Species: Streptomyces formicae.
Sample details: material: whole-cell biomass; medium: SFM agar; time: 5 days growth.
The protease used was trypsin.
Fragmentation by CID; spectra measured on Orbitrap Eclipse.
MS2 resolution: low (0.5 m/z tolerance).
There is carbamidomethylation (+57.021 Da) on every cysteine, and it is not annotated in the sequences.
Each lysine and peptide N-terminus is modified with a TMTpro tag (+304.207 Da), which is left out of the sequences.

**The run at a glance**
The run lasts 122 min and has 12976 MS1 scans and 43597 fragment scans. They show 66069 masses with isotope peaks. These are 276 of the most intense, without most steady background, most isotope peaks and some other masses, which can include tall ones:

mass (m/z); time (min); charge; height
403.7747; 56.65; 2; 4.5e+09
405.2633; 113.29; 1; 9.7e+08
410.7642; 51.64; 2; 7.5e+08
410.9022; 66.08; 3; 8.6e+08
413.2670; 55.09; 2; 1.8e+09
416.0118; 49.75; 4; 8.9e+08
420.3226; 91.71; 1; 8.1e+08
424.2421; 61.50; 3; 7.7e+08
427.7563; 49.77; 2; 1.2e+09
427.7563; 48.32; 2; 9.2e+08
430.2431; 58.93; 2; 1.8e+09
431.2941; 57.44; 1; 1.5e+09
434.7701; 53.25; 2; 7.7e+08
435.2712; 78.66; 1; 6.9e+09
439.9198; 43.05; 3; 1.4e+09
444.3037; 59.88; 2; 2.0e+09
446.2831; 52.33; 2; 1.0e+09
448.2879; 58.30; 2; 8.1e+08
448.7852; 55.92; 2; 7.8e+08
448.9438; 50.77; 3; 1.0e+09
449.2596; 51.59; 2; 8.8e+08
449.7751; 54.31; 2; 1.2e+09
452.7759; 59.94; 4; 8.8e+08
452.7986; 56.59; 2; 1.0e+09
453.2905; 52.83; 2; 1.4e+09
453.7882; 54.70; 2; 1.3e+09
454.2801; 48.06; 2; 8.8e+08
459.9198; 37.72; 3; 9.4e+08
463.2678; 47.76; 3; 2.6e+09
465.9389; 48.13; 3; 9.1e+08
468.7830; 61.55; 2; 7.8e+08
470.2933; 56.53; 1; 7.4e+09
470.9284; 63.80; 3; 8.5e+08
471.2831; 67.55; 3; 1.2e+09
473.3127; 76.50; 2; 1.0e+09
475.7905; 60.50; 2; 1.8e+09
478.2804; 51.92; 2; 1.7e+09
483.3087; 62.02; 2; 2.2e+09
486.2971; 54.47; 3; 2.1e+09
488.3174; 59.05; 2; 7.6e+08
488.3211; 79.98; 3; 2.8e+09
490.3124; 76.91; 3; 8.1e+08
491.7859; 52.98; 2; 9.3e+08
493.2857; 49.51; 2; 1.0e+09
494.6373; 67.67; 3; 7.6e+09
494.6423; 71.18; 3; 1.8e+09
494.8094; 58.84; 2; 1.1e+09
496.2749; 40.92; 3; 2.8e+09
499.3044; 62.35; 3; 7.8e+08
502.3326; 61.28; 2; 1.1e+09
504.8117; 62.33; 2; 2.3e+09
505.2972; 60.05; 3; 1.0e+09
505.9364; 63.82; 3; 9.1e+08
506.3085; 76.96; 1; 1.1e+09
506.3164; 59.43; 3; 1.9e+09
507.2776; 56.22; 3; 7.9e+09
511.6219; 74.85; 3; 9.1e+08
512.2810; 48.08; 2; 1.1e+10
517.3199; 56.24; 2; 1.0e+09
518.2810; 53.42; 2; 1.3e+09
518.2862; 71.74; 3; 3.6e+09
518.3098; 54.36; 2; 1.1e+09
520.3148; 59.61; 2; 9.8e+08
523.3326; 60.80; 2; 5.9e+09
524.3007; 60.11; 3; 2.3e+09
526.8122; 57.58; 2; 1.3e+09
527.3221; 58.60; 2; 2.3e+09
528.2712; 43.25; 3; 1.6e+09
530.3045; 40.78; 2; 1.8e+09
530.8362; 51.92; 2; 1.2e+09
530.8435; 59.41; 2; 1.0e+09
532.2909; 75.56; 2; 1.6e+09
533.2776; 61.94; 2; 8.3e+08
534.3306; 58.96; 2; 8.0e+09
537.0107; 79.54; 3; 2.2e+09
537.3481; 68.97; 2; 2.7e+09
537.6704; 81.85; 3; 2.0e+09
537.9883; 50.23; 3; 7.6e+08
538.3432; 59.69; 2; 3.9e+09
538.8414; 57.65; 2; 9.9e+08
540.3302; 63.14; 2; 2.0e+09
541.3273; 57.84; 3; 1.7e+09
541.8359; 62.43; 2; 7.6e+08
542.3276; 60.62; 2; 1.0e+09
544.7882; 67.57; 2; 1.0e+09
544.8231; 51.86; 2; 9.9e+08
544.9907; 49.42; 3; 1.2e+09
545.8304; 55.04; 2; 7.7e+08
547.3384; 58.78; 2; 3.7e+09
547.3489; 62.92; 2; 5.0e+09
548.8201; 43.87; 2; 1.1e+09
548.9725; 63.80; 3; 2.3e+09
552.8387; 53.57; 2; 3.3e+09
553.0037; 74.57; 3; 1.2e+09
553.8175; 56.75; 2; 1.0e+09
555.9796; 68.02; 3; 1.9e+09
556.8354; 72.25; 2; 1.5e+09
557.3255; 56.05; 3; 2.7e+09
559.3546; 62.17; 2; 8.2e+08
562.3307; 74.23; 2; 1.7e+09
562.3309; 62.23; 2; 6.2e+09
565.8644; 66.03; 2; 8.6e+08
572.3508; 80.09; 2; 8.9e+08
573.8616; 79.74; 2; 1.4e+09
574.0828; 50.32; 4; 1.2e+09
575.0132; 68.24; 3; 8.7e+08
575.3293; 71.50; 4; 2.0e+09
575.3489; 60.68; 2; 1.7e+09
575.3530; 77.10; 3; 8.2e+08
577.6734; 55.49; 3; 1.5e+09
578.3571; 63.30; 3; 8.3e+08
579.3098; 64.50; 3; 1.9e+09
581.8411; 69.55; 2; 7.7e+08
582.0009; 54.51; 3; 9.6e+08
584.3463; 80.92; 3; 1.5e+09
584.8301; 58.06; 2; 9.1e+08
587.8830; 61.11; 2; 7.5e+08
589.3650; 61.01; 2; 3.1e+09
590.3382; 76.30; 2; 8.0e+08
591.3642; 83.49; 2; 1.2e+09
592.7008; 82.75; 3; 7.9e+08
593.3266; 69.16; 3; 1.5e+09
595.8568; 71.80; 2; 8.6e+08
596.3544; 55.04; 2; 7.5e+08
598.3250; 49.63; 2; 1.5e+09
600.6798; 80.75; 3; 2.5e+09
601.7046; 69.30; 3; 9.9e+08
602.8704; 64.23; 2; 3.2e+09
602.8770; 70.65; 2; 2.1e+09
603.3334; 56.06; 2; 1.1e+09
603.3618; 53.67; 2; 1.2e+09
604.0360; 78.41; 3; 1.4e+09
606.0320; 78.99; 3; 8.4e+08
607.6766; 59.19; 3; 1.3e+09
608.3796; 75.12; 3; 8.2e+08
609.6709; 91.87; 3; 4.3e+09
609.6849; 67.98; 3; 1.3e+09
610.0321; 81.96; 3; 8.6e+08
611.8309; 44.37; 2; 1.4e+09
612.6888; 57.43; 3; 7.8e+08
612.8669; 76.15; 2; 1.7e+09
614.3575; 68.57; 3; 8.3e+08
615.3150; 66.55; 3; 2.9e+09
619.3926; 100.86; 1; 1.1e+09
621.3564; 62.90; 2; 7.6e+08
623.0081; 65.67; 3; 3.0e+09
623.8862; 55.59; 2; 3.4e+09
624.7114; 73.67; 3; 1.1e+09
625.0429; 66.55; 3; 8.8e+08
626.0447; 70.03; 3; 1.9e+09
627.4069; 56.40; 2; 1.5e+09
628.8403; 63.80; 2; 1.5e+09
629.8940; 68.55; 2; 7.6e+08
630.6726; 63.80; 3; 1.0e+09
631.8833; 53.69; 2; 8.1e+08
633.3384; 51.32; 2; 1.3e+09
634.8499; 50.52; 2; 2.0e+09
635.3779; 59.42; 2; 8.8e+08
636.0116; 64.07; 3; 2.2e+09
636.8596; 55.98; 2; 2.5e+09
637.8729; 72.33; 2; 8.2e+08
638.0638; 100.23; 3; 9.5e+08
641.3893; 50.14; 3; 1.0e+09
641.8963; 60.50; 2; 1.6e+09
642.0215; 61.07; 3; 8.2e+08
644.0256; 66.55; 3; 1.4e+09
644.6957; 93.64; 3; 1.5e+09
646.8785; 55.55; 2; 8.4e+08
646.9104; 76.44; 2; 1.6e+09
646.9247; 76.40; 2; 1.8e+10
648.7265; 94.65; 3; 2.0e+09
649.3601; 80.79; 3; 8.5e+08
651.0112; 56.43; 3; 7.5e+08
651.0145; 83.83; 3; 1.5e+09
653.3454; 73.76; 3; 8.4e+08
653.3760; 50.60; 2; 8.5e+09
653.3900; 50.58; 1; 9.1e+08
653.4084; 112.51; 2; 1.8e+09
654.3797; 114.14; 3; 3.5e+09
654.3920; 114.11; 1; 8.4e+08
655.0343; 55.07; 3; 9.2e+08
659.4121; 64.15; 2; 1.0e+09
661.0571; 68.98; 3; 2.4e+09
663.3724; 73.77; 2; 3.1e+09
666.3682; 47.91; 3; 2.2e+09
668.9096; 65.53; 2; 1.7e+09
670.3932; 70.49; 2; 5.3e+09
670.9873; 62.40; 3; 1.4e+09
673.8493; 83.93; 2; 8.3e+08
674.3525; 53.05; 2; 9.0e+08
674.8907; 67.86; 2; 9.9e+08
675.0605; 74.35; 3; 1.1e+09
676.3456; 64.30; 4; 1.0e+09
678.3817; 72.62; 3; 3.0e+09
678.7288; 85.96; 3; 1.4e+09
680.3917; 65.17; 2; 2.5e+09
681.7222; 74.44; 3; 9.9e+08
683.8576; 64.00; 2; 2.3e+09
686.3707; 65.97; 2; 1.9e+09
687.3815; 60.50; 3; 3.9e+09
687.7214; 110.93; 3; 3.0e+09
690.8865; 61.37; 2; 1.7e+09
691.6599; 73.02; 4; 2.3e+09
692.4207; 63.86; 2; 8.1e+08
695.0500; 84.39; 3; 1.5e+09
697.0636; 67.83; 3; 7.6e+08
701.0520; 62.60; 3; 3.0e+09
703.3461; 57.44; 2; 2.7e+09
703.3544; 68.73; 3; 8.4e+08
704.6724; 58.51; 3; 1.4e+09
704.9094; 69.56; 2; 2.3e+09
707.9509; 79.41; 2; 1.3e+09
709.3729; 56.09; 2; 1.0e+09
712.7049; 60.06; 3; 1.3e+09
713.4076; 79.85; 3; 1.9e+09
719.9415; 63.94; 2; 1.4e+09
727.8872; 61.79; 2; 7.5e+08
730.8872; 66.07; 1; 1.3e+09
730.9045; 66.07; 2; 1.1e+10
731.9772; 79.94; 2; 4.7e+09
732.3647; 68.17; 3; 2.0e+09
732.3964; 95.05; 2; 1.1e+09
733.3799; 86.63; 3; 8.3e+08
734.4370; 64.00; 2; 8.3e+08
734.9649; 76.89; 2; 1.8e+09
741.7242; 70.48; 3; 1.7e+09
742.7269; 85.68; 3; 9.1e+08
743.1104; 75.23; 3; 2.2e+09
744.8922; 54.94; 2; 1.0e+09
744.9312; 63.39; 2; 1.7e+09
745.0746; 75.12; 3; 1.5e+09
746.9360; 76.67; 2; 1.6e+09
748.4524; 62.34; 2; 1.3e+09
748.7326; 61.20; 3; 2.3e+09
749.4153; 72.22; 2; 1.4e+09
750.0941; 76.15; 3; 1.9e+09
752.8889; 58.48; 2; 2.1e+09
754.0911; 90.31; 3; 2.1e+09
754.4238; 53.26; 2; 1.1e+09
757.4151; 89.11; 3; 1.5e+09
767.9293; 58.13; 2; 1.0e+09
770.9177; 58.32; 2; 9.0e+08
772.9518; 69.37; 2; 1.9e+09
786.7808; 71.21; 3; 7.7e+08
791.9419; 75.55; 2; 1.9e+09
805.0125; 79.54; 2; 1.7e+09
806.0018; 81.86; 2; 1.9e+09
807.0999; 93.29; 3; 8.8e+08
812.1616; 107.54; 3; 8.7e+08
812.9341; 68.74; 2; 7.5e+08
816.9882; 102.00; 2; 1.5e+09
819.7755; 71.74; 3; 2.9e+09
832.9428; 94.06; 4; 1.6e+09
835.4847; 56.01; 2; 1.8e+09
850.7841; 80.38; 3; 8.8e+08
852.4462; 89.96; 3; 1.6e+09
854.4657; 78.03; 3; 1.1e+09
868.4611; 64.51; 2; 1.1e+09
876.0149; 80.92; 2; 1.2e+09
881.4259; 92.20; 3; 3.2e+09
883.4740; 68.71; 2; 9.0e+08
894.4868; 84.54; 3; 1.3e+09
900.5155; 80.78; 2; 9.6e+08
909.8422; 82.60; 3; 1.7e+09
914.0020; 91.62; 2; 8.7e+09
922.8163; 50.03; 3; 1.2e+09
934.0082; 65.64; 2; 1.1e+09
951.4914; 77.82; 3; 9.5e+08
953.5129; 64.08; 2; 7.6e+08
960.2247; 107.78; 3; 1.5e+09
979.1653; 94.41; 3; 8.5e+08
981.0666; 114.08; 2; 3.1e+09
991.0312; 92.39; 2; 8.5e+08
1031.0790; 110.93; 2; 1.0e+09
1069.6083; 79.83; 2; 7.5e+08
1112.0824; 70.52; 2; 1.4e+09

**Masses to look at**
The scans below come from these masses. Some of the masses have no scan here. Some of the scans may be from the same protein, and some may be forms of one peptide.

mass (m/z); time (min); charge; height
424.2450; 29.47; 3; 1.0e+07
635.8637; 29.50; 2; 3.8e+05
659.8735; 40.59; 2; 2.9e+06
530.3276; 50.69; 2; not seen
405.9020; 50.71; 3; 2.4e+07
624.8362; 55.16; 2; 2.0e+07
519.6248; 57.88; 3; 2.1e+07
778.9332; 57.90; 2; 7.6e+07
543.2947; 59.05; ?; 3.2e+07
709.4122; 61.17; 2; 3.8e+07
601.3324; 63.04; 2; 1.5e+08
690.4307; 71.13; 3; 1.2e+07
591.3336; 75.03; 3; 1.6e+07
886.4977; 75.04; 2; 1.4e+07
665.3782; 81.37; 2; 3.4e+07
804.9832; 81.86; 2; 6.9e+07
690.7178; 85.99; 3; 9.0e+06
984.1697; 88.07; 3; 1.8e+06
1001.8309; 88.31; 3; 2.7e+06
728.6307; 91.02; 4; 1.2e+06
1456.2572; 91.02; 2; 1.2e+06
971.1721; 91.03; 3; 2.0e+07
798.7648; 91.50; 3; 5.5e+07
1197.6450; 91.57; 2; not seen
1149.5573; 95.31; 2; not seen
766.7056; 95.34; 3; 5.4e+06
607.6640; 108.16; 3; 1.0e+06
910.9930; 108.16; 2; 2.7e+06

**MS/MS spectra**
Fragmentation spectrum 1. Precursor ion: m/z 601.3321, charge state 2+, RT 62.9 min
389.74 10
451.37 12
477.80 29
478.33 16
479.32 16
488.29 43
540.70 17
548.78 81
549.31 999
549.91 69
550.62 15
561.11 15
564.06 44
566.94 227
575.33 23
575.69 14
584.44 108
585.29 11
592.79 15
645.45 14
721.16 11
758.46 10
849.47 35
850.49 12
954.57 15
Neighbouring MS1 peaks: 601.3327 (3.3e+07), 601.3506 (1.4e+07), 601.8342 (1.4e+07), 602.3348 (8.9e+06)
Assignment: unknown

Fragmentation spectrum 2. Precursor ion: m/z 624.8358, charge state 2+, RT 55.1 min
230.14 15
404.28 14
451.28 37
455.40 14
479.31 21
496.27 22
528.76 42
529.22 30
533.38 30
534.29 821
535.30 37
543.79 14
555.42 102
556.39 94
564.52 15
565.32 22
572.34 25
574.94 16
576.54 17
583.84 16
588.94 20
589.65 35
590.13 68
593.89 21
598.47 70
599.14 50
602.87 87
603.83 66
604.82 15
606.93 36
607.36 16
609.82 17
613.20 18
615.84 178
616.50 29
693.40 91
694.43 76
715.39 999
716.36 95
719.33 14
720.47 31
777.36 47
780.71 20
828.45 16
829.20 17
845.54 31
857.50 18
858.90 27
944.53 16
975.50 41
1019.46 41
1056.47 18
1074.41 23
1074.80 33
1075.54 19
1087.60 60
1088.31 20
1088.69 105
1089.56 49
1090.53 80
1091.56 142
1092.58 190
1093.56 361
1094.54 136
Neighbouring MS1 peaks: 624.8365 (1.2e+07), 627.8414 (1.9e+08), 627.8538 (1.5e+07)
Assignment: GGDWGPTVR (0.90)
Source protein: Malto-oligosyltrehalose synthase (KY5_6309c, A0A291QIH6)
Peaks accounted for:
m/z 529.22: y5
m/z 534.29: b3
m/z 535.30: b3 iso1
m/z 615.84: parent-H2O++
m/z 715.39: y6
m/z 716.36: y6 iso1
m/z 720.47: b4
m/z 777.36: b5
m/z 975.50: b7
m/z 1074.41: b8

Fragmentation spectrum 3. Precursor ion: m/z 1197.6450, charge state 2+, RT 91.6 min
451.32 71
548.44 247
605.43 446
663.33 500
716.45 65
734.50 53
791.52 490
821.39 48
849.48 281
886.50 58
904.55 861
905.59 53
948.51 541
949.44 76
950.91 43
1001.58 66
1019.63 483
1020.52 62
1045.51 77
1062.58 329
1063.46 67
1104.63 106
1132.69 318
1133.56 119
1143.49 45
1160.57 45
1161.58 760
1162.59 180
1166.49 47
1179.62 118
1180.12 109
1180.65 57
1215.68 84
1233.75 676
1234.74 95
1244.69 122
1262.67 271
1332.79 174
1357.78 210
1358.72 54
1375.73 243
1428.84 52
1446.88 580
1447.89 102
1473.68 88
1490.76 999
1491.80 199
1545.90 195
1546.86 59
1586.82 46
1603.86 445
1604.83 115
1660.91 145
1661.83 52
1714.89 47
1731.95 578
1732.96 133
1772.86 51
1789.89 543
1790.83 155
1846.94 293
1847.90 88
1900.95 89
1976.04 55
Assignment: NEDWVNVTLDLGEGPK (0.99)
Source protein: Leucine--tRNA ligase (leuS, A0A291Q861)
Peaks accounted for:
m/z 451.32: y1
m/z 548.44: y2
m/z 605.43: y3
m/z 663.33: b3
m/z 716.45: y4-H2O
m/z 734.50: y4
m/z 791.52: y5
m/z 821.39: a4
m/z 849.48: b4
m/z 886.50: y6-H2O
m/z 904.55: y6
m/z 905.59: y6 iso1
m/z 948.51: b5
m/z 949.44: b5 iso1
m/z 1001.58: y7-H2O
m/z 1019.63: y7
m/z 1020.52: y7 iso1
m/z 1045.51: b6-NH3
m/z 1062.58: b6
m/z 1063.46: b6 iso1
m/z 1132.69: y8
m/z 1133.56: y8 iso1
m/z 1143.49: b7-H2O
m/z 1161.58: b7
m/z 1162.59: b7 iso1
m/z 1215.68: y9-H2O
m/z 1233.75: y9
m/z 1234.74: y9 iso1
m/z 1244.69: b8-H2O
m/z 1262.67: b8
m/z 1332.79: y10
m/z 1357.78: b9-H2O
m/z 1375.73: b9
m/z 1428.84: y11-H2O
m/z 1446.88: y11
m/z 1447.89: y11 iso1
m/z 1473.68: b10-NH3
m/z 1490.76: b10
m/z 1491.80: b10 iso1
m/z 1545.90: y12
m/z 1546.86: y12 iso1
m/z 1586.82: b11-NH3
m/z 1603.86: b11
m/z 1604.83: b11 iso1
m/z 1660.91: b12
m/z 1661.83: b12 iso1
m/z 1714.89: y13-NH3
m/z 1731.95: y13
m/z 1732.96: y13 iso1
m/z 1772.86: b13-NH3
m/z 1789.89: b13
m/z 1790.83: b13 iso1
m/z 1846.94: b14 or y14
m/z 1976.04: y15

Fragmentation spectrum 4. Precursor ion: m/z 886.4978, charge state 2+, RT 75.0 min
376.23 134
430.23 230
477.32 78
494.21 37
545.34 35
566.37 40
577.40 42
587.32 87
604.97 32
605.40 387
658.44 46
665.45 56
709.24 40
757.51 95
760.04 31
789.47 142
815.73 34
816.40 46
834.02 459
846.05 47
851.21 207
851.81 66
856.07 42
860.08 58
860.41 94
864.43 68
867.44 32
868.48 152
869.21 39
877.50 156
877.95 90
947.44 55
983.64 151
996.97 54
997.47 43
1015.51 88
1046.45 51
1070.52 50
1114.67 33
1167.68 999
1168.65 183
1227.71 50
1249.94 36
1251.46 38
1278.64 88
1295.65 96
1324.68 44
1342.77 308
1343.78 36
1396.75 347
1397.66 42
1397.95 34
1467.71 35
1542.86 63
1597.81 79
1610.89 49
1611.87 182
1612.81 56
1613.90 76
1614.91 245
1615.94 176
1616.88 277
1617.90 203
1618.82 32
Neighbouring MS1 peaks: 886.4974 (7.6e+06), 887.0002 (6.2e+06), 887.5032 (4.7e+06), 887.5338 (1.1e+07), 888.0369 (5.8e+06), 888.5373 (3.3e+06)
Assignment: ATQPSPEVLDALAR (0.99)
Source protein: Putative DNA-binding protein (KY5_4189, A0A291QCI6)
Peaks accounted for:
m/z 376.23: b1
m/z 430.23: y4
m/z 477.32: b2
m/z 545.34: y5
m/z 577.40: a3
m/z 587.32: b3-H2O
m/z 605.40: b3
m/z 658.44: y6
m/z 757.51: y7
m/z 789.47: b5
m/z 868.48: b6-H2O or y8-H2O
m/z 877.50: parent-H2O++
m/z 983.64: y9
m/z 997.47: b7-H2O
m/z 1015.51: b7
m/z 1070.52: y10
m/z 1114.67: b8
m/z 1167.68: y11
m/z 1168.65: y11 iso1
m/z 1227.71: b9
m/z 1278.64: y12-NH3
m/z 1295.65: y12
m/z 1324.68: b10-H2O
m/z 1342.77: b10
m/z 1343.78: b10 iso1
m/z 1396.75: y13
m/z 1397.66: y13 iso1
m/z 1597.81: b13

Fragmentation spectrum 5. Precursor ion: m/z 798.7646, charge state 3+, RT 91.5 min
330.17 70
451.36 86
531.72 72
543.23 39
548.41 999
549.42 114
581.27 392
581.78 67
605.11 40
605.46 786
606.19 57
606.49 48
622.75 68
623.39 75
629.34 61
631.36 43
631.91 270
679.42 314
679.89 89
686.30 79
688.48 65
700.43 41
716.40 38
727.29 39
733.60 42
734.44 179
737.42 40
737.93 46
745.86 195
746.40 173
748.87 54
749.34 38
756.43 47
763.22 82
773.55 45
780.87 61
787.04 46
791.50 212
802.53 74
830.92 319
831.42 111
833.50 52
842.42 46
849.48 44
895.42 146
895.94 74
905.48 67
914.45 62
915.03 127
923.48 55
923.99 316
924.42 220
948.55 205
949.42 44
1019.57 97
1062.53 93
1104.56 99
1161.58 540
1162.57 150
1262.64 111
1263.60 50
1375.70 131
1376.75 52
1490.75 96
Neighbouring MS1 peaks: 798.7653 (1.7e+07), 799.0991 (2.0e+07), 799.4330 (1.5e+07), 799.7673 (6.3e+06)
The same neutral mass as scan 3, in a different charge state and at about the same time. Recurring here: scan 3's b9, b10, y1, y2, y3, y4, y5 and y7.
Assignment: NEDWVNVTLDLGEGPK (0.99)
Source protein: Leucine--tRNA ligase (leuS, A0A291Q861)
Peaks accounted for:
m/z 451.36: y1
m/z 548.41: y2
m/z 549.42: y2 iso1
m/z 581.27: b7++
m/z 605.46: y3
m/z 631.91: b8++
m/z 679.42: b9-H2O++
m/z 688.48: b9++
m/z 716.40: y4-H2O
m/z 734.44: y4
m/z 745.86: b10++
m/z 791.50: y5
m/z 802.53: b11++
m/z 830.92: b12++
m/z 849.48: b4
m/z 895.42: b13++
m/z 915.03: b14-H2O++ or y14-H2O++
m/z 923.99: y14++ or b14++
m/z 948.55: b5
m/z 949.42: b5 iso1
m/z 1019.57: y7
m/z 1062.53: b6
m/z 1161.58: b7
m/z 1162.57: b7 iso1
m/z 1262.64: b8
m/z 1263.60: b8 iso1
m/z 1375.70: b9
m/z 1376.75: b9 iso1
m/z 1490.75: b10

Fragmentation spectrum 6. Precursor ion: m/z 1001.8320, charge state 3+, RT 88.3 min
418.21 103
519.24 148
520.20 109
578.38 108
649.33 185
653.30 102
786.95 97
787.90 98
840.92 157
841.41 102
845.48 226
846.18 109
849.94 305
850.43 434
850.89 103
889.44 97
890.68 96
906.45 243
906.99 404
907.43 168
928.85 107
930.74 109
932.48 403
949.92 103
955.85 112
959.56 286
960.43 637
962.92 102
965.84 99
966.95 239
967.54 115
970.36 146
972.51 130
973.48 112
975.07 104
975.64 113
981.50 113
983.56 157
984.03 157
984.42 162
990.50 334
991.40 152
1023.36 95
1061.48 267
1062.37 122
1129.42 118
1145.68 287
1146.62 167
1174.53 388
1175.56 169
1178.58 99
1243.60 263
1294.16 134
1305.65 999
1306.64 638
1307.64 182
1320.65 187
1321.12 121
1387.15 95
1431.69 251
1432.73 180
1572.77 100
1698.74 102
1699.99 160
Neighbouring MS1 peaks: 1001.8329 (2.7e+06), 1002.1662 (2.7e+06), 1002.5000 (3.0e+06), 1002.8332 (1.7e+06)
Assignment: ASDAPVNWCPGLGTVLANEEVTADGR (0.99)
Source protein: Leucine--tRNA ligase (leuS, A0A291Q861)
Peaks accounted for:
m/z 418.21: y4
m/z 519.24: y5
m/z 578.38: b3
m/z 649.33: b4
m/z 840.92: y17-H2O++
m/z 845.48: b6
m/z 850.43: y17++
m/z 906.45: b15-H2O++
m/z 959.56: b7
m/z 990.50: y9
m/z 991.40: y9 iso1
m/z 1023.36: y19++
m/z 1061.48: y10
m/z 1062.37: y10 iso1
m/z 1129.42: b19++ or y21++
m/z 1145.68: b8
m/z 1146.62: b8 iso1
m/z 1174.53: y11
m/z 1175.56: y11 iso1
m/z 1243.60: b21++
m/z 1305.65: b9
m/z 1306.64: b9 iso1
m/z 1387.15: b24++
m/z 1431.69: y14
m/z 1432.73: y14 iso1
m/z 1572.77: b12
m/z 1698.74: y17

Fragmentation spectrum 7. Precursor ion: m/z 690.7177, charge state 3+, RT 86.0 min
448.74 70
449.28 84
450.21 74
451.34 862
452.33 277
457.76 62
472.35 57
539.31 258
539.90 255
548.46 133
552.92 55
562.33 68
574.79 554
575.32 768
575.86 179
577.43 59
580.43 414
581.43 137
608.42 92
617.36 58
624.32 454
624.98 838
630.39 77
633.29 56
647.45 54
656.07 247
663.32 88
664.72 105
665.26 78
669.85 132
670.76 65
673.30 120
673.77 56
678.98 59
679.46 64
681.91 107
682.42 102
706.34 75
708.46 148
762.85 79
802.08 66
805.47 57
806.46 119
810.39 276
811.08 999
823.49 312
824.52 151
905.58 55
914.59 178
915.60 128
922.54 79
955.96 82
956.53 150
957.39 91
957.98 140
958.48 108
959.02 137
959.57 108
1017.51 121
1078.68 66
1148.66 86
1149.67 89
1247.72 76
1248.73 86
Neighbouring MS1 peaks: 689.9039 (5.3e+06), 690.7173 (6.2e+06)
Assignment: YVFTVYAVDQEK (0.99)
Source protein: Phospholipid-binding protein (KY5_1697, A0A291Q5F3)
Peaks accounted for:
m/z 451.34: y1
m/z 452.33: y1 iso1
m/z 539.31: b6++ or a2
m/z 562.33: y2-H2O
m/z 575.32: b7++
m/z 580.43: y2
m/z 581.43: y2 iso1
m/z 624.32: b8++
m/z 678.98: y9++
m/z 681.91: b9++
m/z 708.46: y3
m/z 805.47: y4-H2O
m/z 806.46: y4-NH3
m/z 810.39: b11++
m/z 823.49: y4
m/z 824.52: y4 iso1
m/z 905.58: y5-NH3
m/z 914.59: b5
m/z 915.60: b5 iso1
m/z 922.54: y5
m/z 1148.66: b7
m/z 1247.72: b8

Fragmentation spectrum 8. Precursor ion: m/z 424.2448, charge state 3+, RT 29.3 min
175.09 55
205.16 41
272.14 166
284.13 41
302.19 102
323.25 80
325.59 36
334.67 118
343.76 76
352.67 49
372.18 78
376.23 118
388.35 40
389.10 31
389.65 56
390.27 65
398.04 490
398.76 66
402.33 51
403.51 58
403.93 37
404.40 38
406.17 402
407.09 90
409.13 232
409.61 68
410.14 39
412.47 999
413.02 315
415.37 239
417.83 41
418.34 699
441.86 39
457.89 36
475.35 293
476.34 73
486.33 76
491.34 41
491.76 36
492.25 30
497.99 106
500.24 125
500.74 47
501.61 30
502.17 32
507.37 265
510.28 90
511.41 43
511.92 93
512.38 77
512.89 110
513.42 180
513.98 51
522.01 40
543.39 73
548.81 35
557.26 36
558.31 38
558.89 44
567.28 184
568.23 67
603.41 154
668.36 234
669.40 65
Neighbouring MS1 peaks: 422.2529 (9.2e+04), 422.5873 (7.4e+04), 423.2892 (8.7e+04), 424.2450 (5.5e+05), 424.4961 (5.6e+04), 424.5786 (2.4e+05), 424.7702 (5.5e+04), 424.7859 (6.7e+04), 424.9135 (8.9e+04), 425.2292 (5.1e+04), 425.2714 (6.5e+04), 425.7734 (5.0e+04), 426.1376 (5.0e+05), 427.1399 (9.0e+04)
Assignment: AVQTGTHPR (0.99)
Source protein: Leucine--tRNA ligase (leuS, A0A291Q861)
Peaks accounted for:
m/z 175.09: y1
m/z 272.14: y2
m/z 284.13: y5++
m/z 302.19: b3++
m/z 334.67: y6++
m/z 376.23: b1
m/z 409.13: y3
m/z 418.34: parent-H2O+++
m/z 475.35: b2
m/z 476.34: b2 iso1
m/z 500.24: b7++
m/z 510.28: y4
m/z 548.81: b8++
m/z 567.28: y5
m/z 568.23: y5 iso1
m/z 603.41: b3
m/z 668.36: y6
m/z 669.40: y6 iso1

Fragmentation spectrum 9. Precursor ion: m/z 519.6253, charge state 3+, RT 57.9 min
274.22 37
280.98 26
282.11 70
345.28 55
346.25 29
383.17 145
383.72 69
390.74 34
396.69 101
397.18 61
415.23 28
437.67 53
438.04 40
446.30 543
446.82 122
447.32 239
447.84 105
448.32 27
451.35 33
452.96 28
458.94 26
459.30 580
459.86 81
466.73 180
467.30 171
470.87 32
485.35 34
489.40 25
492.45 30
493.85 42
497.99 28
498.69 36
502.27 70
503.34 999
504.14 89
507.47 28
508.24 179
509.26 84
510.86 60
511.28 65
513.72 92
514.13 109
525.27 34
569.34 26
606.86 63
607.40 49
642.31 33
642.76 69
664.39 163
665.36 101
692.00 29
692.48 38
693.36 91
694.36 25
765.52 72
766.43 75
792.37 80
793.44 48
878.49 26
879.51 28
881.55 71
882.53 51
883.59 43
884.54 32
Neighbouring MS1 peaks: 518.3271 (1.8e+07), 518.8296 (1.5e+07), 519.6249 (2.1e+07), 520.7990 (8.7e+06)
Assignment: TETGVTGVYAVR (0.99)
Source protein: Putative membrane protein (KY5_5703, A0A291QGA1)
Peaks accounted for:
m/z 274.22: y2
m/z 345.28: y3
m/z 383.17: y7++
m/z 396.69: b5++
m/z 466.73: b7-H2O++
m/z 508.24: y4
m/z 513.72: parent-H2O+++
m/z 606.86: b9++
m/z 607.40: y5
m/z 664.39: y6
m/z 693.36: b4
m/z 694.36: b4 iso1
m/z 792.37: b5
m/z 793.44: b5 iso1

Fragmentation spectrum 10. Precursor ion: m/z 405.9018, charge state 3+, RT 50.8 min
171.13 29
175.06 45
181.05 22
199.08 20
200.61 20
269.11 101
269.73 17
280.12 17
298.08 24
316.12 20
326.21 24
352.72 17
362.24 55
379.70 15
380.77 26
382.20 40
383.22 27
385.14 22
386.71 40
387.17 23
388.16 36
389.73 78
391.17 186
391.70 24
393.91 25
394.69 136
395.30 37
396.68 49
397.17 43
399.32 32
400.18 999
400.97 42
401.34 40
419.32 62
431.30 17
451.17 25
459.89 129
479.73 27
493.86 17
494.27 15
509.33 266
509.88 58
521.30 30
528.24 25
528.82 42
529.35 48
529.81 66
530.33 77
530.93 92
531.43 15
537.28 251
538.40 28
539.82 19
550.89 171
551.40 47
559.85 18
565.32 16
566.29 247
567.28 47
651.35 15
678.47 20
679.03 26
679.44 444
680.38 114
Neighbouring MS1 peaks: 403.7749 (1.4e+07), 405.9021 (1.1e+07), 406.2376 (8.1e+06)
Assignment: NFLHPQR (0.98)
Source protein: Ferredoxin (KY5_7221, A0A291QKK6)
Peaks accounted for:
m/z 175.06: y1
m/z 269.11: y4++
m/z 382.20: y3-H2O
m/z 391.17: a1
m/z 400.18: y3
m/z 419.32: b1
m/z 521.30: b6++
m/z 537.28: y4
m/z 566.29: b2
m/z 567.28: b2 iso1
m/z 679.44: b3
m/z 680.38: b3 iso1

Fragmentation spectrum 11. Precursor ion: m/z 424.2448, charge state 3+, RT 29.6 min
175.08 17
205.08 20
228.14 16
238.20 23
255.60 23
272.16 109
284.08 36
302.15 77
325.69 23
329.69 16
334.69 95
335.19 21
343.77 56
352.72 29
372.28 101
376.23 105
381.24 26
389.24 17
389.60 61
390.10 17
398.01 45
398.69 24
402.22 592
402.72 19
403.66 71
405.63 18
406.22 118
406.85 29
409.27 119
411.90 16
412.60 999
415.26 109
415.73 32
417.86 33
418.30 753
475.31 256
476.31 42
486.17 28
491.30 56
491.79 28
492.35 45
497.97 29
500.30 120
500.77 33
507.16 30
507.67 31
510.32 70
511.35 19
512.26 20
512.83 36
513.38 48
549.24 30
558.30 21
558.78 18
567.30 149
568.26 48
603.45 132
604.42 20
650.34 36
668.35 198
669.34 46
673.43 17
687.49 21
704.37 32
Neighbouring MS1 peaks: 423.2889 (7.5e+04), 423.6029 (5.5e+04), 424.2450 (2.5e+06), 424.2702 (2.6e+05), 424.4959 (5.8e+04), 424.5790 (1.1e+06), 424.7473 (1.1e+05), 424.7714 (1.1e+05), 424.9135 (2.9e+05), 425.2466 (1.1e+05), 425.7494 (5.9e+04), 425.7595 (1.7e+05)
Same precursor as scan 8 and at about the same time. The peaks in common include that scan's b3, b7++, y2, y3, y4, y5, y6 and y6++.
Assignment: AVQTGTHPR (0.99)
Source protein: Leucine--tRNA ligase (leuS, A0A291Q861)
Peaks accounted for:
m/z 255.60: y4++
m/z 272.16: y2
m/z 334.69: y6++
m/z 352.72: b4++
m/z 372.28: b5-H2O++
m/z 376.23: b1
m/z 381.24: b5++
m/z 398.69: y7++
m/z 409.27: y3
m/z 418.30: parent-H2O+++
m/z 475.31: b2
m/z 476.31: b2 iso1
m/z 500.30: b7++
m/z 510.32: y4
m/z 511.35: y4 iso1
m/z 567.30: y5
m/z 568.26: y5 iso1
m/z 603.45: b3
m/z 604.42: b3 iso1
m/z 668.35: y6
m/z 669.34: y6 iso1
m/z 704.37: b4

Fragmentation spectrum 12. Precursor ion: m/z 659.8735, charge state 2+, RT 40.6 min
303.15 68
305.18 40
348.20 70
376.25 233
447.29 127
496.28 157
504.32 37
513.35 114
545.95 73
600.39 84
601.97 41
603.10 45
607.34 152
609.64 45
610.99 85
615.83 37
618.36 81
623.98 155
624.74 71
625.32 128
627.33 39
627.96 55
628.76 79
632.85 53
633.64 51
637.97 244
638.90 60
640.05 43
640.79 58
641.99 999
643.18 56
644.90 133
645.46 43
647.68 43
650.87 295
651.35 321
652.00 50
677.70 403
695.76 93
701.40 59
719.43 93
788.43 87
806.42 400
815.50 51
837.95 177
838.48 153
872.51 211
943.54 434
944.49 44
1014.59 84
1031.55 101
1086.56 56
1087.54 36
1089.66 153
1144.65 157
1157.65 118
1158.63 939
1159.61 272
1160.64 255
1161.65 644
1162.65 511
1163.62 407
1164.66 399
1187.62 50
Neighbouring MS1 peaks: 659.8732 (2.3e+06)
Assignment: AAGNTSPQLR (0.99)
Source protein: Phospholipid-binding protein (KY5_1697, A0A291Q5F3)
Peaks accounted for:
m/z 348.20: a1
m/z 376.25: b1
m/z 447.29: b2
m/z 496.28: y4-NH3
m/z 504.32: b3
m/z 513.35: y4
m/z 600.39: y5 or b4-H2O
m/z 618.36: b4
m/z 651.35: parent-H2O++
m/z 719.43: b5
m/z 788.43: b6-H2O
m/z 806.42: b6
m/z 815.50: y7
m/z 872.51: y8
m/z 943.54: y9
m/z 944.49: y9 iso1
m/z 1014.59: b8-NH3
m/z 1031.55: b8
m/z 1144.65: b9

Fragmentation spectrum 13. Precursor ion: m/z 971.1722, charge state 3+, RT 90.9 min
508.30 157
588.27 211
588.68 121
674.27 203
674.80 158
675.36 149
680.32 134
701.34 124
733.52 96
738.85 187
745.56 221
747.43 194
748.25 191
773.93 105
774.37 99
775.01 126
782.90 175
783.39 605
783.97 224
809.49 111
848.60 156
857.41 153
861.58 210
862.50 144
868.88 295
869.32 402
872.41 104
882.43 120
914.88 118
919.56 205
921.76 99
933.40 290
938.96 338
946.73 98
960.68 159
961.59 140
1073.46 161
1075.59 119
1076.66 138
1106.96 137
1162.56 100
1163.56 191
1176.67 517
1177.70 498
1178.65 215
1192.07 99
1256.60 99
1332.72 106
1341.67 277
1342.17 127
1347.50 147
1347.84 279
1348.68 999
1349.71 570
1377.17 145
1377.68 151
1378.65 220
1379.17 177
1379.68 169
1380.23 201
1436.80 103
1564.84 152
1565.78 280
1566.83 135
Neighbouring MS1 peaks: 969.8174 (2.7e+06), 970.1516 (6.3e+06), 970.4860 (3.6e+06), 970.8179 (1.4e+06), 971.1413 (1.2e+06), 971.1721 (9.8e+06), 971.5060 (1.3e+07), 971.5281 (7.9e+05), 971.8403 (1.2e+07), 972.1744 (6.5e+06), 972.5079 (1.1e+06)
Assignment: VTEVQVDTPYGAPSDSLFLGEVAGR (0.99)
Source protein: Purine nucleoside phosphorylase (KY5_3389, A0A291QA84)
Peaks accounted for:
m/z 588.27: y6
m/z 674.27: y13++
m/z 701.34: y7
m/z 733.52: b4
m/z 773.93: b12-H2O++
m/z 783.39: b12++
m/z 848.60: y8
m/z 861.58: b5
m/z 862.50: b5 iso1
m/z 868.88: y17++
m/z 960.68: b6
m/z 1075.59: b7
m/z 1162.56: b19++
m/z 1163.56: y11
m/z 1176.67: b8
m/z 1256.60: b9-NH3
m/z 1347.84: y13
m/z 1436.80: b10
m/z 1564.84: b12

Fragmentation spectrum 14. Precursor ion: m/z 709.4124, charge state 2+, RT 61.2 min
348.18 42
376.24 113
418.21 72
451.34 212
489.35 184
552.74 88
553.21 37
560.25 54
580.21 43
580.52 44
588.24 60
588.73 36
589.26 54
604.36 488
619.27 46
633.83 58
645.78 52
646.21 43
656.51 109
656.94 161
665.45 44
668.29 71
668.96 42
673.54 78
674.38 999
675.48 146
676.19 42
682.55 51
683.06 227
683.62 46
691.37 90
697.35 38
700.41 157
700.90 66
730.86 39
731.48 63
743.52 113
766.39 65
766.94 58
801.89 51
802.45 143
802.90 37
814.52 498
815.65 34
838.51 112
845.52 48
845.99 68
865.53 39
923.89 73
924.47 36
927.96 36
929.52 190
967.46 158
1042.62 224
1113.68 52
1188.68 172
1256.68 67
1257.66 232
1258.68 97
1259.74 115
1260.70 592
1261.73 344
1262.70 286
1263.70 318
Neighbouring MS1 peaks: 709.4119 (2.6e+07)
Assignment: ALDAYEK (0.99)
Source protein: Putative membrane protein (KY5_5703, A0A291QGA1)
Peaks accounted for:
m/z 376.24: b1
m/z 451.34: y1
m/z 489.35: b2
m/z 580.52: y2
m/z 604.36: b3
m/z 700.41: parent-H2O++
m/z 743.52: y3
m/z 814.52: y4
m/z 815.65: y4 iso1
m/z 838.51: b5
m/z 929.52: y5
m/z 967.46: b6
m/z 1042.62: y6

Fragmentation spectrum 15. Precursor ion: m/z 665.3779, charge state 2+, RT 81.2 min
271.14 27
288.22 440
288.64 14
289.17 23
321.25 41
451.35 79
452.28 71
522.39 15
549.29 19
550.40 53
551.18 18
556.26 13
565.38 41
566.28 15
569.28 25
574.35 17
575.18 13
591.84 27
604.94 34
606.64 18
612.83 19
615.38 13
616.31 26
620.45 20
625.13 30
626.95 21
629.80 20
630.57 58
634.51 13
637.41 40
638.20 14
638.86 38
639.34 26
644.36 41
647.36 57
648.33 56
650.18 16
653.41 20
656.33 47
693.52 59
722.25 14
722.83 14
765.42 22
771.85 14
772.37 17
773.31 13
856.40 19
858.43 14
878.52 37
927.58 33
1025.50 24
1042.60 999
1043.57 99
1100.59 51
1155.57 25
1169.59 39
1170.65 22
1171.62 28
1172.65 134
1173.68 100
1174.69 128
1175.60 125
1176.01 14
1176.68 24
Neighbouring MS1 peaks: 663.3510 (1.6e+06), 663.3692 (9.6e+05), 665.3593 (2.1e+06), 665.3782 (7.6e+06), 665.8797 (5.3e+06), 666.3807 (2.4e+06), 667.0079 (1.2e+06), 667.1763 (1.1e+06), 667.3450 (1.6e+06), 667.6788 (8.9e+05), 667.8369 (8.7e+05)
Assignment: FLQYADLR (0.99)
Source protein: microbial collagenase (KY5_7845, A0A291QN14)
Peaks accounted for:
m/z 271.14: y2-NH3
m/z 288.22: y2
m/z 452.28: b1
m/z 565.38: b2
m/z 566.28: b2 iso1
m/z 637.41: y5
m/z 693.52: b3
m/z 765.42: y6
m/z 878.52: y7
m/z 927.58: b5
m/z 1025.50: b6-NH3
m/z 1042.60: b6
m/z 1043.57: b6 iso1
m/z 1155.57: b7

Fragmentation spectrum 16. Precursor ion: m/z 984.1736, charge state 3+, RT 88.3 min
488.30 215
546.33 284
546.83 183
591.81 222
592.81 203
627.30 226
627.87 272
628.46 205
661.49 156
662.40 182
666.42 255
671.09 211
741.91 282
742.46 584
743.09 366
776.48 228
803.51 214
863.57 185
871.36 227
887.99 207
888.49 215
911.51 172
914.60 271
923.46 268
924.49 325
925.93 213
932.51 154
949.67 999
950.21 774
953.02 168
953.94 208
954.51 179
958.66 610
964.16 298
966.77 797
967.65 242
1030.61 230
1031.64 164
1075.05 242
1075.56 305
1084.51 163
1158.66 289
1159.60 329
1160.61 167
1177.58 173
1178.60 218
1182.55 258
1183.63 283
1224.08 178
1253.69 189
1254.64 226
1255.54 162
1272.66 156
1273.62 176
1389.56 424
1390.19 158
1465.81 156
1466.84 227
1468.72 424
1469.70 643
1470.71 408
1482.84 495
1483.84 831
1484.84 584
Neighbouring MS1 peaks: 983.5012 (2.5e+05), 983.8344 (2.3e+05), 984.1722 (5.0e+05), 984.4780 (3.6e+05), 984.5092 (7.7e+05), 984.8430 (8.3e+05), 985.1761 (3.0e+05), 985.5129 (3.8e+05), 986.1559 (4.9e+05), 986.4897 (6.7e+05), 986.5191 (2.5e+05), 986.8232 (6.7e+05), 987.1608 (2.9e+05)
Assignment: AGEVDFCVASQPLNGANLDSIELAR (0.90)
Source protein: Hydrogen peroxide-inducible genes activator (KY5_7634c, A0A291QM79)
Peaks accounted for:
m/z 488.30: y4
m/z 661.49: b4
m/z 741.91: y14++
m/z 776.48: b5
m/z 803.51: y7
m/z 887.99: b14-H2O++
m/z 923.46: b6
m/z 1030.61: y9
m/z 1031.64: y9 iso1
m/z 1158.66: y11
m/z 1182.55: b8
m/z 1253.69: b9
m/z 1254.64: y12-H2O
m/z 1255.54: y12-H2O iso1
m/z 1272.66: y12
m/z 1465.81: y14-NH3
m/z 1468.72: b11
m/z 1482.84: y14

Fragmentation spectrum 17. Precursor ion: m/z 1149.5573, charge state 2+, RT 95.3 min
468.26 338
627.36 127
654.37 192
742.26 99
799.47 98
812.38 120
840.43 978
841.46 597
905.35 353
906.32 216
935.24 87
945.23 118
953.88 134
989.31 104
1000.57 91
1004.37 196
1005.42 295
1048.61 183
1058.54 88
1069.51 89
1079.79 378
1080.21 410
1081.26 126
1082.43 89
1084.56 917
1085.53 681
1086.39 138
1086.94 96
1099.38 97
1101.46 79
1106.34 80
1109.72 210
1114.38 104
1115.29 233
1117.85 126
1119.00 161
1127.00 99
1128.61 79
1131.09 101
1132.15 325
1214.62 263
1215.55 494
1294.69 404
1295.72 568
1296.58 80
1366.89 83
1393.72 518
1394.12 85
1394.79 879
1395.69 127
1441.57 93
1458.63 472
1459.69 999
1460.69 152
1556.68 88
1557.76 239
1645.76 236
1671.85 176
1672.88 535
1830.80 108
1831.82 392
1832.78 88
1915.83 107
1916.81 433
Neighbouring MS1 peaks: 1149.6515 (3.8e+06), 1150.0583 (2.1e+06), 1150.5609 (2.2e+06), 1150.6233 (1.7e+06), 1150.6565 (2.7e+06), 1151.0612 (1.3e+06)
Assignment: YWGEPFPIVYDEDGVAH (0.99)
Source protein: Leucine--tRNA ligase (leuS, A0A291Q861)
Peaks accounted for:
m/z 468.26: b1
m/z 627.36: y6
m/z 654.37: b2
m/z 742.26: y7
m/z 812.38: a4
m/z 840.43: b4
m/z 841.46: b4 iso1
m/z 905.35: y8
m/z 906.32: y8 iso1
m/z 1004.37: y9
m/z 1084.56: b6
m/z 1085.53: b6 iso1
m/z 1214.62: y11
m/z 1294.69: b8
m/z 1393.72: b9
m/z 1458.63: y13
m/z 1556.68: b10
m/z 1671.85: b11
m/z 1830.80: y16
m/z 1915.83: b13

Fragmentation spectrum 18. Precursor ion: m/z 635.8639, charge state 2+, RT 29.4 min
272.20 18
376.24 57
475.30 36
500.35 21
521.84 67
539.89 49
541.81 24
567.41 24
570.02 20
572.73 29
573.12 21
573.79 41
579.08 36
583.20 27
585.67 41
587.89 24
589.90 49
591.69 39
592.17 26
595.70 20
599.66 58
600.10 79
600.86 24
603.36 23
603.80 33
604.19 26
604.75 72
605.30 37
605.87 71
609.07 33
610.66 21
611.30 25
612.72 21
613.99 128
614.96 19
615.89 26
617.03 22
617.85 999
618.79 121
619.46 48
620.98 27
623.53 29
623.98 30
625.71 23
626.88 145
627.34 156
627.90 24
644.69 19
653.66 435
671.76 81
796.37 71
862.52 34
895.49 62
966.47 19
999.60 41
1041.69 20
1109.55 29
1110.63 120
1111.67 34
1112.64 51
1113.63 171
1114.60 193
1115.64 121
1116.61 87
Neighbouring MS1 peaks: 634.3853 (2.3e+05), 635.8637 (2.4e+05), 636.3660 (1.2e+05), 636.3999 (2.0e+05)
Same neutral mass as scan 8, at another charge and at about the same time. Shared peaks include that scan's b1, b2, b3, y2 and y5.
Assignment: AVQTGTHPR (0.65)
Source protein: Leucine--tRNA ligase (leuS, A0A291Q861), if the peptide is right
Peaks accounted for:
m/z 272.20: y2
m/z 376.24: b1
m/z 475.30: b2
m/z 567.41: y5
m/z 603.36: b3
m/z 626.88: parent-H2O++
m/z 796.37: y7
m/z 862.52: b6
m/z 895.49: y8
m/z 999.60: b7

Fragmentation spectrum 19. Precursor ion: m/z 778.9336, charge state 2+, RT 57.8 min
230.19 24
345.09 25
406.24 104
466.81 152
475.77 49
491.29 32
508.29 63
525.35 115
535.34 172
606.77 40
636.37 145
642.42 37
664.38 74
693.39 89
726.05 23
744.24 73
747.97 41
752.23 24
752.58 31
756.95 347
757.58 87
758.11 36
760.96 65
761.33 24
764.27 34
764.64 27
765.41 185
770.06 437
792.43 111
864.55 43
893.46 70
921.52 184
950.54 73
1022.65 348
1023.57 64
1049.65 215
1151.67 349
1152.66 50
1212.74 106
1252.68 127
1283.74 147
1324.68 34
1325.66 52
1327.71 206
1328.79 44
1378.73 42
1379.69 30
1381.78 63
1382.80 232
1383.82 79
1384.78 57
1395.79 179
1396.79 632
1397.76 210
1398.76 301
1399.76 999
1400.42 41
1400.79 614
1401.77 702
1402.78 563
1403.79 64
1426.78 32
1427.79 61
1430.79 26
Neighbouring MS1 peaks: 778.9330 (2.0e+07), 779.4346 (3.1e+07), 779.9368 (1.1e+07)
The same neutral mass as scan 9, at another charge and at about the same time. Recurring here: scan 9's b4, b5, y4 and y6.
Assignment: TETGVTGVYAVR (0.99)
Source protein: Putative membrane protein (KY5_5703, A0A291QGA1)
Peaks accounted for:
m/z 406.24: b1
m/z 491.29: y4-NH3
m/z 508.29: y4
m/z 535.34: b2
m/z 636.37: b3
m/z 664.38: y6
m/z 693.39: b4
m/z 764.64: a5
m/z 765.41: y7
m/z 770.06: parent-H2O++
m/z 792.43: b5
m/z 864.55: y8
m/z 893.46: b6
m/z 921.52: y9
m/z 950.54: b7
m/z 1022.65: y10
m/z 1023.57: y10 iso1
m/z 1049.65: b8
m/z 1151.67: y11
m/z 1152.66: y11 iso1
m/z 1212.74: b9
m/z 1283.74: b10
m/z 1382.80: b11
m/z 1383.82: b11 iso1

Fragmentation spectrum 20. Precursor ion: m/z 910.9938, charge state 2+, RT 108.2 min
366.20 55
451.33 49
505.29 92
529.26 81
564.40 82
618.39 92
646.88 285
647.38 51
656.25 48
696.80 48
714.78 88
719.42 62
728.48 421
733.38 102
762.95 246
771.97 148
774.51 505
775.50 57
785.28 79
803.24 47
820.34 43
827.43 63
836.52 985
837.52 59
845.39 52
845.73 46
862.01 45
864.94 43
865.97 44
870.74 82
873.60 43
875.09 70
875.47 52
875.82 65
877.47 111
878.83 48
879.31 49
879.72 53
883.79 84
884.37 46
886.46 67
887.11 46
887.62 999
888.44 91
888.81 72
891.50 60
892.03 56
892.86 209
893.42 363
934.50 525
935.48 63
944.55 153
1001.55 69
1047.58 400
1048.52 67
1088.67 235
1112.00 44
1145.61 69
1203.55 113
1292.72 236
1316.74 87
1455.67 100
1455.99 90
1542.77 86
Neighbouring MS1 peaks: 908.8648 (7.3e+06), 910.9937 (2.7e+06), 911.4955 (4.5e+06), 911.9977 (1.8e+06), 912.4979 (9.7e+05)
Assignment: AEIGVIGGSGFYSFL (0.99)
Source protein: Purine nucleoside phosphorylase (KY5_3389, A0A291QA84)
Peaks accounted for:
m/z 366.20: y3
m/z 505.29: b2
m/z 529.26: y4
m/z 618.39: b3
m/z 647.38: a4
m/z 733.38: y6
m/z 774.51: b5
m/z 775.50: b5 iso1
m/z 820.34: y7
m/z 877.47: y8
m/z 887.62: b6
m/z 888.44: b6 iso1
m/z 934.50: y9
m/z 935.48: y9 iso1
m/z 944.55: b7
m/z 1001.55: b8
m/z 1047.58: y10
m/z 1048.52: y10 iso1
m/z 1088.67: b9
m/z 1145.61: b10
m/z 1203.55: y12
m/z 1292.72: b11
m/z 1316.74: y13
m/z 1455.67: b12
m/z 1542.77: b13

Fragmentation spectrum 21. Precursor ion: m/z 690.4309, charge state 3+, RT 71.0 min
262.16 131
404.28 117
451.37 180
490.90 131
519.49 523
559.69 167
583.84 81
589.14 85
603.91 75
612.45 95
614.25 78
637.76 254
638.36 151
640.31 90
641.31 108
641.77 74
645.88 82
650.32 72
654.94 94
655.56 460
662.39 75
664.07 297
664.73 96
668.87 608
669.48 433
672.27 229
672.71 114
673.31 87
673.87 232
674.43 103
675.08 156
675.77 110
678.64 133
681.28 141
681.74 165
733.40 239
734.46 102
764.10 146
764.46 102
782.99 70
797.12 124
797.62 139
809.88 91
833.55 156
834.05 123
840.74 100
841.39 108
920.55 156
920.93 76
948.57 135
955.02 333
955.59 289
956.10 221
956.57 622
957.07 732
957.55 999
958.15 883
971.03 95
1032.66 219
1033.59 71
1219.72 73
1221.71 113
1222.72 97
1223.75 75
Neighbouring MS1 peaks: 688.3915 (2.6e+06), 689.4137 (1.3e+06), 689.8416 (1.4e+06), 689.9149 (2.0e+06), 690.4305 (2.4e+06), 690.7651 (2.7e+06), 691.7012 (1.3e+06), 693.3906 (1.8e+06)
Assignment: VTLDLGEGPKK (0.99)
Source protein: Leucine--tRNA ligase (leuS, A0A291Q861)
Peaks accounted for:
m/z 404.28: b1
m/z 451.37: y1
m/z 490.90: y3++
m/z 519.49: y4++
m/z 583.84: y5++
m/z 612.45: y6++
m/z 668.87: y7++
m/z 733.40: b4
m/z 734.46: b4 iso1
m/z 782.99: y9++
m/z 809.88: b10++
m/z 833.55: y10++
m/z 1032.66: b7
m/z 1033.59: b7 iso1

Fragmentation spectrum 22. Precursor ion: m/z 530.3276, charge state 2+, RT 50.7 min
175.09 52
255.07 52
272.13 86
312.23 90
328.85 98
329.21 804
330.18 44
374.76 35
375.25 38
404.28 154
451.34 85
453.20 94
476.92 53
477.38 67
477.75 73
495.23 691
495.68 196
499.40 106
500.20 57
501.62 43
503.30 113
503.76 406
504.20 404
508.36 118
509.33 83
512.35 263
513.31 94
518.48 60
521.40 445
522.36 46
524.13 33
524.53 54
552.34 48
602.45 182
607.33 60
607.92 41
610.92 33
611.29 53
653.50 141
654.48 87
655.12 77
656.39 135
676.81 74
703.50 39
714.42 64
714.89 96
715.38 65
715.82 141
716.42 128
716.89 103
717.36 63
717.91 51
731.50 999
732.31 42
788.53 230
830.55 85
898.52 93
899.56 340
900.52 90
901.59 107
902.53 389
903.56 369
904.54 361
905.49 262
Assignment: VVVEGPR (0.98)
Source protein: Purine nucleoside phosphorylase (KY5_3389, A0A291QA84)
Peaks accounted for:
m/z 175.09: y1
m/z 255.07: y2-NH3
m/z 272.13: y2
m/z 312.23: y3-NH3
m/z 328.85: y6++
m/z 329.21: y3
m/z 404.28: b1
m/z 503.30: b2
m/z 521.40: parent-H2O++
m/z 602.45: b3
m/z 656.39: y6
m/z 703.50: a4
m/z 731.50: b4
m/z 732.31: b4 iso1
m/z 788.53: b5

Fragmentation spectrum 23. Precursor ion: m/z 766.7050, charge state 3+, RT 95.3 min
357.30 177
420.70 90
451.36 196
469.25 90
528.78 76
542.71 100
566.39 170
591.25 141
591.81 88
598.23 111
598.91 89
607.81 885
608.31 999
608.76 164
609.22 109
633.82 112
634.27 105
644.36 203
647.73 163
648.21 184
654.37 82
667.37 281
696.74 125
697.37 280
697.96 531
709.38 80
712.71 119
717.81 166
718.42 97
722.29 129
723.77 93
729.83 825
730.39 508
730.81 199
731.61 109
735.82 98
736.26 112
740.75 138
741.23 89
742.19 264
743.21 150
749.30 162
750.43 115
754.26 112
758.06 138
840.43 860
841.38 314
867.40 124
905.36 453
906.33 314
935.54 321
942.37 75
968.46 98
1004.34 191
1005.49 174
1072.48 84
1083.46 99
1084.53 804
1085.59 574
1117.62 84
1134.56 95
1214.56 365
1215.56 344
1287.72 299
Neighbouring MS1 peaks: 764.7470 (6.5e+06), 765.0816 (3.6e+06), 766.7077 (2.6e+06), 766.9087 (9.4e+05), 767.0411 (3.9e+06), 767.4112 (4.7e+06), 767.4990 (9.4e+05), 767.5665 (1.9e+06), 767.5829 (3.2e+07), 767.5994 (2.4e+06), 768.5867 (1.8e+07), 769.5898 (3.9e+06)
The same neutral mass as scan 17, in a different charge state and at about the same time. Shared peaks include scan 17's b2, b4, b6, y7, y8, y9 and y11.
Assignment: YWGEPFPIVYDEDGVAH (0.90)
Source protein: Leucine--tRNA ligase (leuS, A0A291Q861)
Peaks accounted for:
m/z 598.91: y11-H2O++
m/z 607.81: y11++
m/z 654.37: b2
m/z 697.37: b9++
m/z 729.83: y13++
m/z 742.19: y7
m/z 743.21: y7 iso1
m/z 840.43: b4
m/z 841.38: b4 iso1
m/z 905.36: y8
m/z 906.33: y8 iso1
m/z 1004.34: y9
m/z 1072.48: b16++
m/z 1084.53: b6
m/z 1085.59: b6 iso1
m/z 1117.62: y10
m/z 1214.56: y11
m/z 1215.56: y11 iso1

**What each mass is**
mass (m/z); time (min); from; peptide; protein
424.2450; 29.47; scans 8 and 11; AVQTGTHPR; leuS
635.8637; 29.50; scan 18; AVQTGTHPR (uncertain); leuS, if the peptide is right
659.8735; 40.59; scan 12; AAGNTSPQLR; Phospholipid-binding protein (A0A291Q5F3)
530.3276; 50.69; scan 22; VVVEGPR; Purine nucleoside phosphorylase (A0A291QA84)
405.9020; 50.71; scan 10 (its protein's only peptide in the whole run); NFLHPQR; Ferredoxin (A0A291QKK6) (rests on one peptide)
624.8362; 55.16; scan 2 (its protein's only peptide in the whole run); GGDWGPTVR; Malto-oligosyltrehalose synthase (A0A291QIH6) (rests on one peptide)
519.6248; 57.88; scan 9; TETGVTGVYAVR; Putative membrane protein (A0A291QGA1)
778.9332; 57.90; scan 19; TETGVTGVYAVR; Putative membrane protein (A0A291QGA1)
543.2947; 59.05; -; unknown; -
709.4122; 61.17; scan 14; ALDAYEK; Putative membrane protein (A0A291QGA1)
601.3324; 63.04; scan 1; unknown; -
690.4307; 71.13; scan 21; VTLDLGEGPKK; leuS
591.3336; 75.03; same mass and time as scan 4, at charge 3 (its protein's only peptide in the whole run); ATQPSPEVLDALAR; Putative DNA-binding protein (A0A291QCI6) (rests on one peptide)
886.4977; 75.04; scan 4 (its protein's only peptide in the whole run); ATQPSPEVLDALAR; Putative DNA-binding protein (A0A291QCI6) (rests on one peptide)
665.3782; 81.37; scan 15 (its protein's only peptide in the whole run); FLQYADLR; microbial collagenase (A0A291QN14) (rests on one peptide)
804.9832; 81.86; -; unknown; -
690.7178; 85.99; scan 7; YVFTVYAVDQEK; Phospholipid-binding protein (A0A291Q5F3)
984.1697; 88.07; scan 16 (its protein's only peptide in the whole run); AGEVDFCVASQPLNGANLDSIELAR; Hydrogen peroxide-inducible genes activator (A0A291QM79) (rests on one peptide)
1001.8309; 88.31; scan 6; ASDAPVNWCPGLGTVLANEEVTADGR; leuS
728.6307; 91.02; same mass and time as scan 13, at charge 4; VTEVQVDTPYGAPSDSLFLGEVAGR; Purine nucleoside phosphorylase (A0A291QA84)
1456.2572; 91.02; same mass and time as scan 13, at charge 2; VTEVQVDTPYGAPSDSLFLGEVAGR; Purine nucleoside phosphorylase (A0A291QA84)
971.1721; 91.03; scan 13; VTEVQVDTPYGAPSDSLFLGEVAGR; Purine nucleoside phosphorylase (A0A291QA84)
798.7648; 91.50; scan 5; NEDWVNVTLDLGEGPK; leuS
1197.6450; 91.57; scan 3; NEDWVNVTLDLGEGPK; leuS
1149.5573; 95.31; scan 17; YWGEPFPIVYDEDGVAH; leuS
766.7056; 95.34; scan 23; YWGEPFPIVYDEDGVAH; leuS
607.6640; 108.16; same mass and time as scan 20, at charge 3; AEIGVIGGSGFYSFL; Purine nucleoside phosphorylase (A0A291QA84)
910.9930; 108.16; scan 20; AEIGVIGGSGFYSFL; Purine nucleoside phosphorylase (A0A291QA84)

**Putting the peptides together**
- Scans 3, 5, 6, 8, 11, 17, 21 and 23: 5 peptides of Leucine--tRNA ligase (leuS, A0A291Q861). These scans cover residues 121-129, 230-255, 530-546 and 584-600 of its 966 residues. Scan 18 may belong here too.
- Scans 7 and 12: 2 peptides of Phospholipid-binding protein (KY5_1697, A0A291Q5F3). These scans cover residues 40-49 and 132-143 of its 179 residues.
- Scans 9, 14 and 19: 2 peptides of Putative membrane protein (KY5_5703, A0A291QGA1). These scans cover residues 96-107 and 248-254 of its 448 residues.
- Scans 13, 20 and 22: 3 peptides of Purine nucleoside phosphorylase (KY5_3389, A0A291QA84). These scans cover residues 10-24, 27-51 and 171-177 of its 283 residues.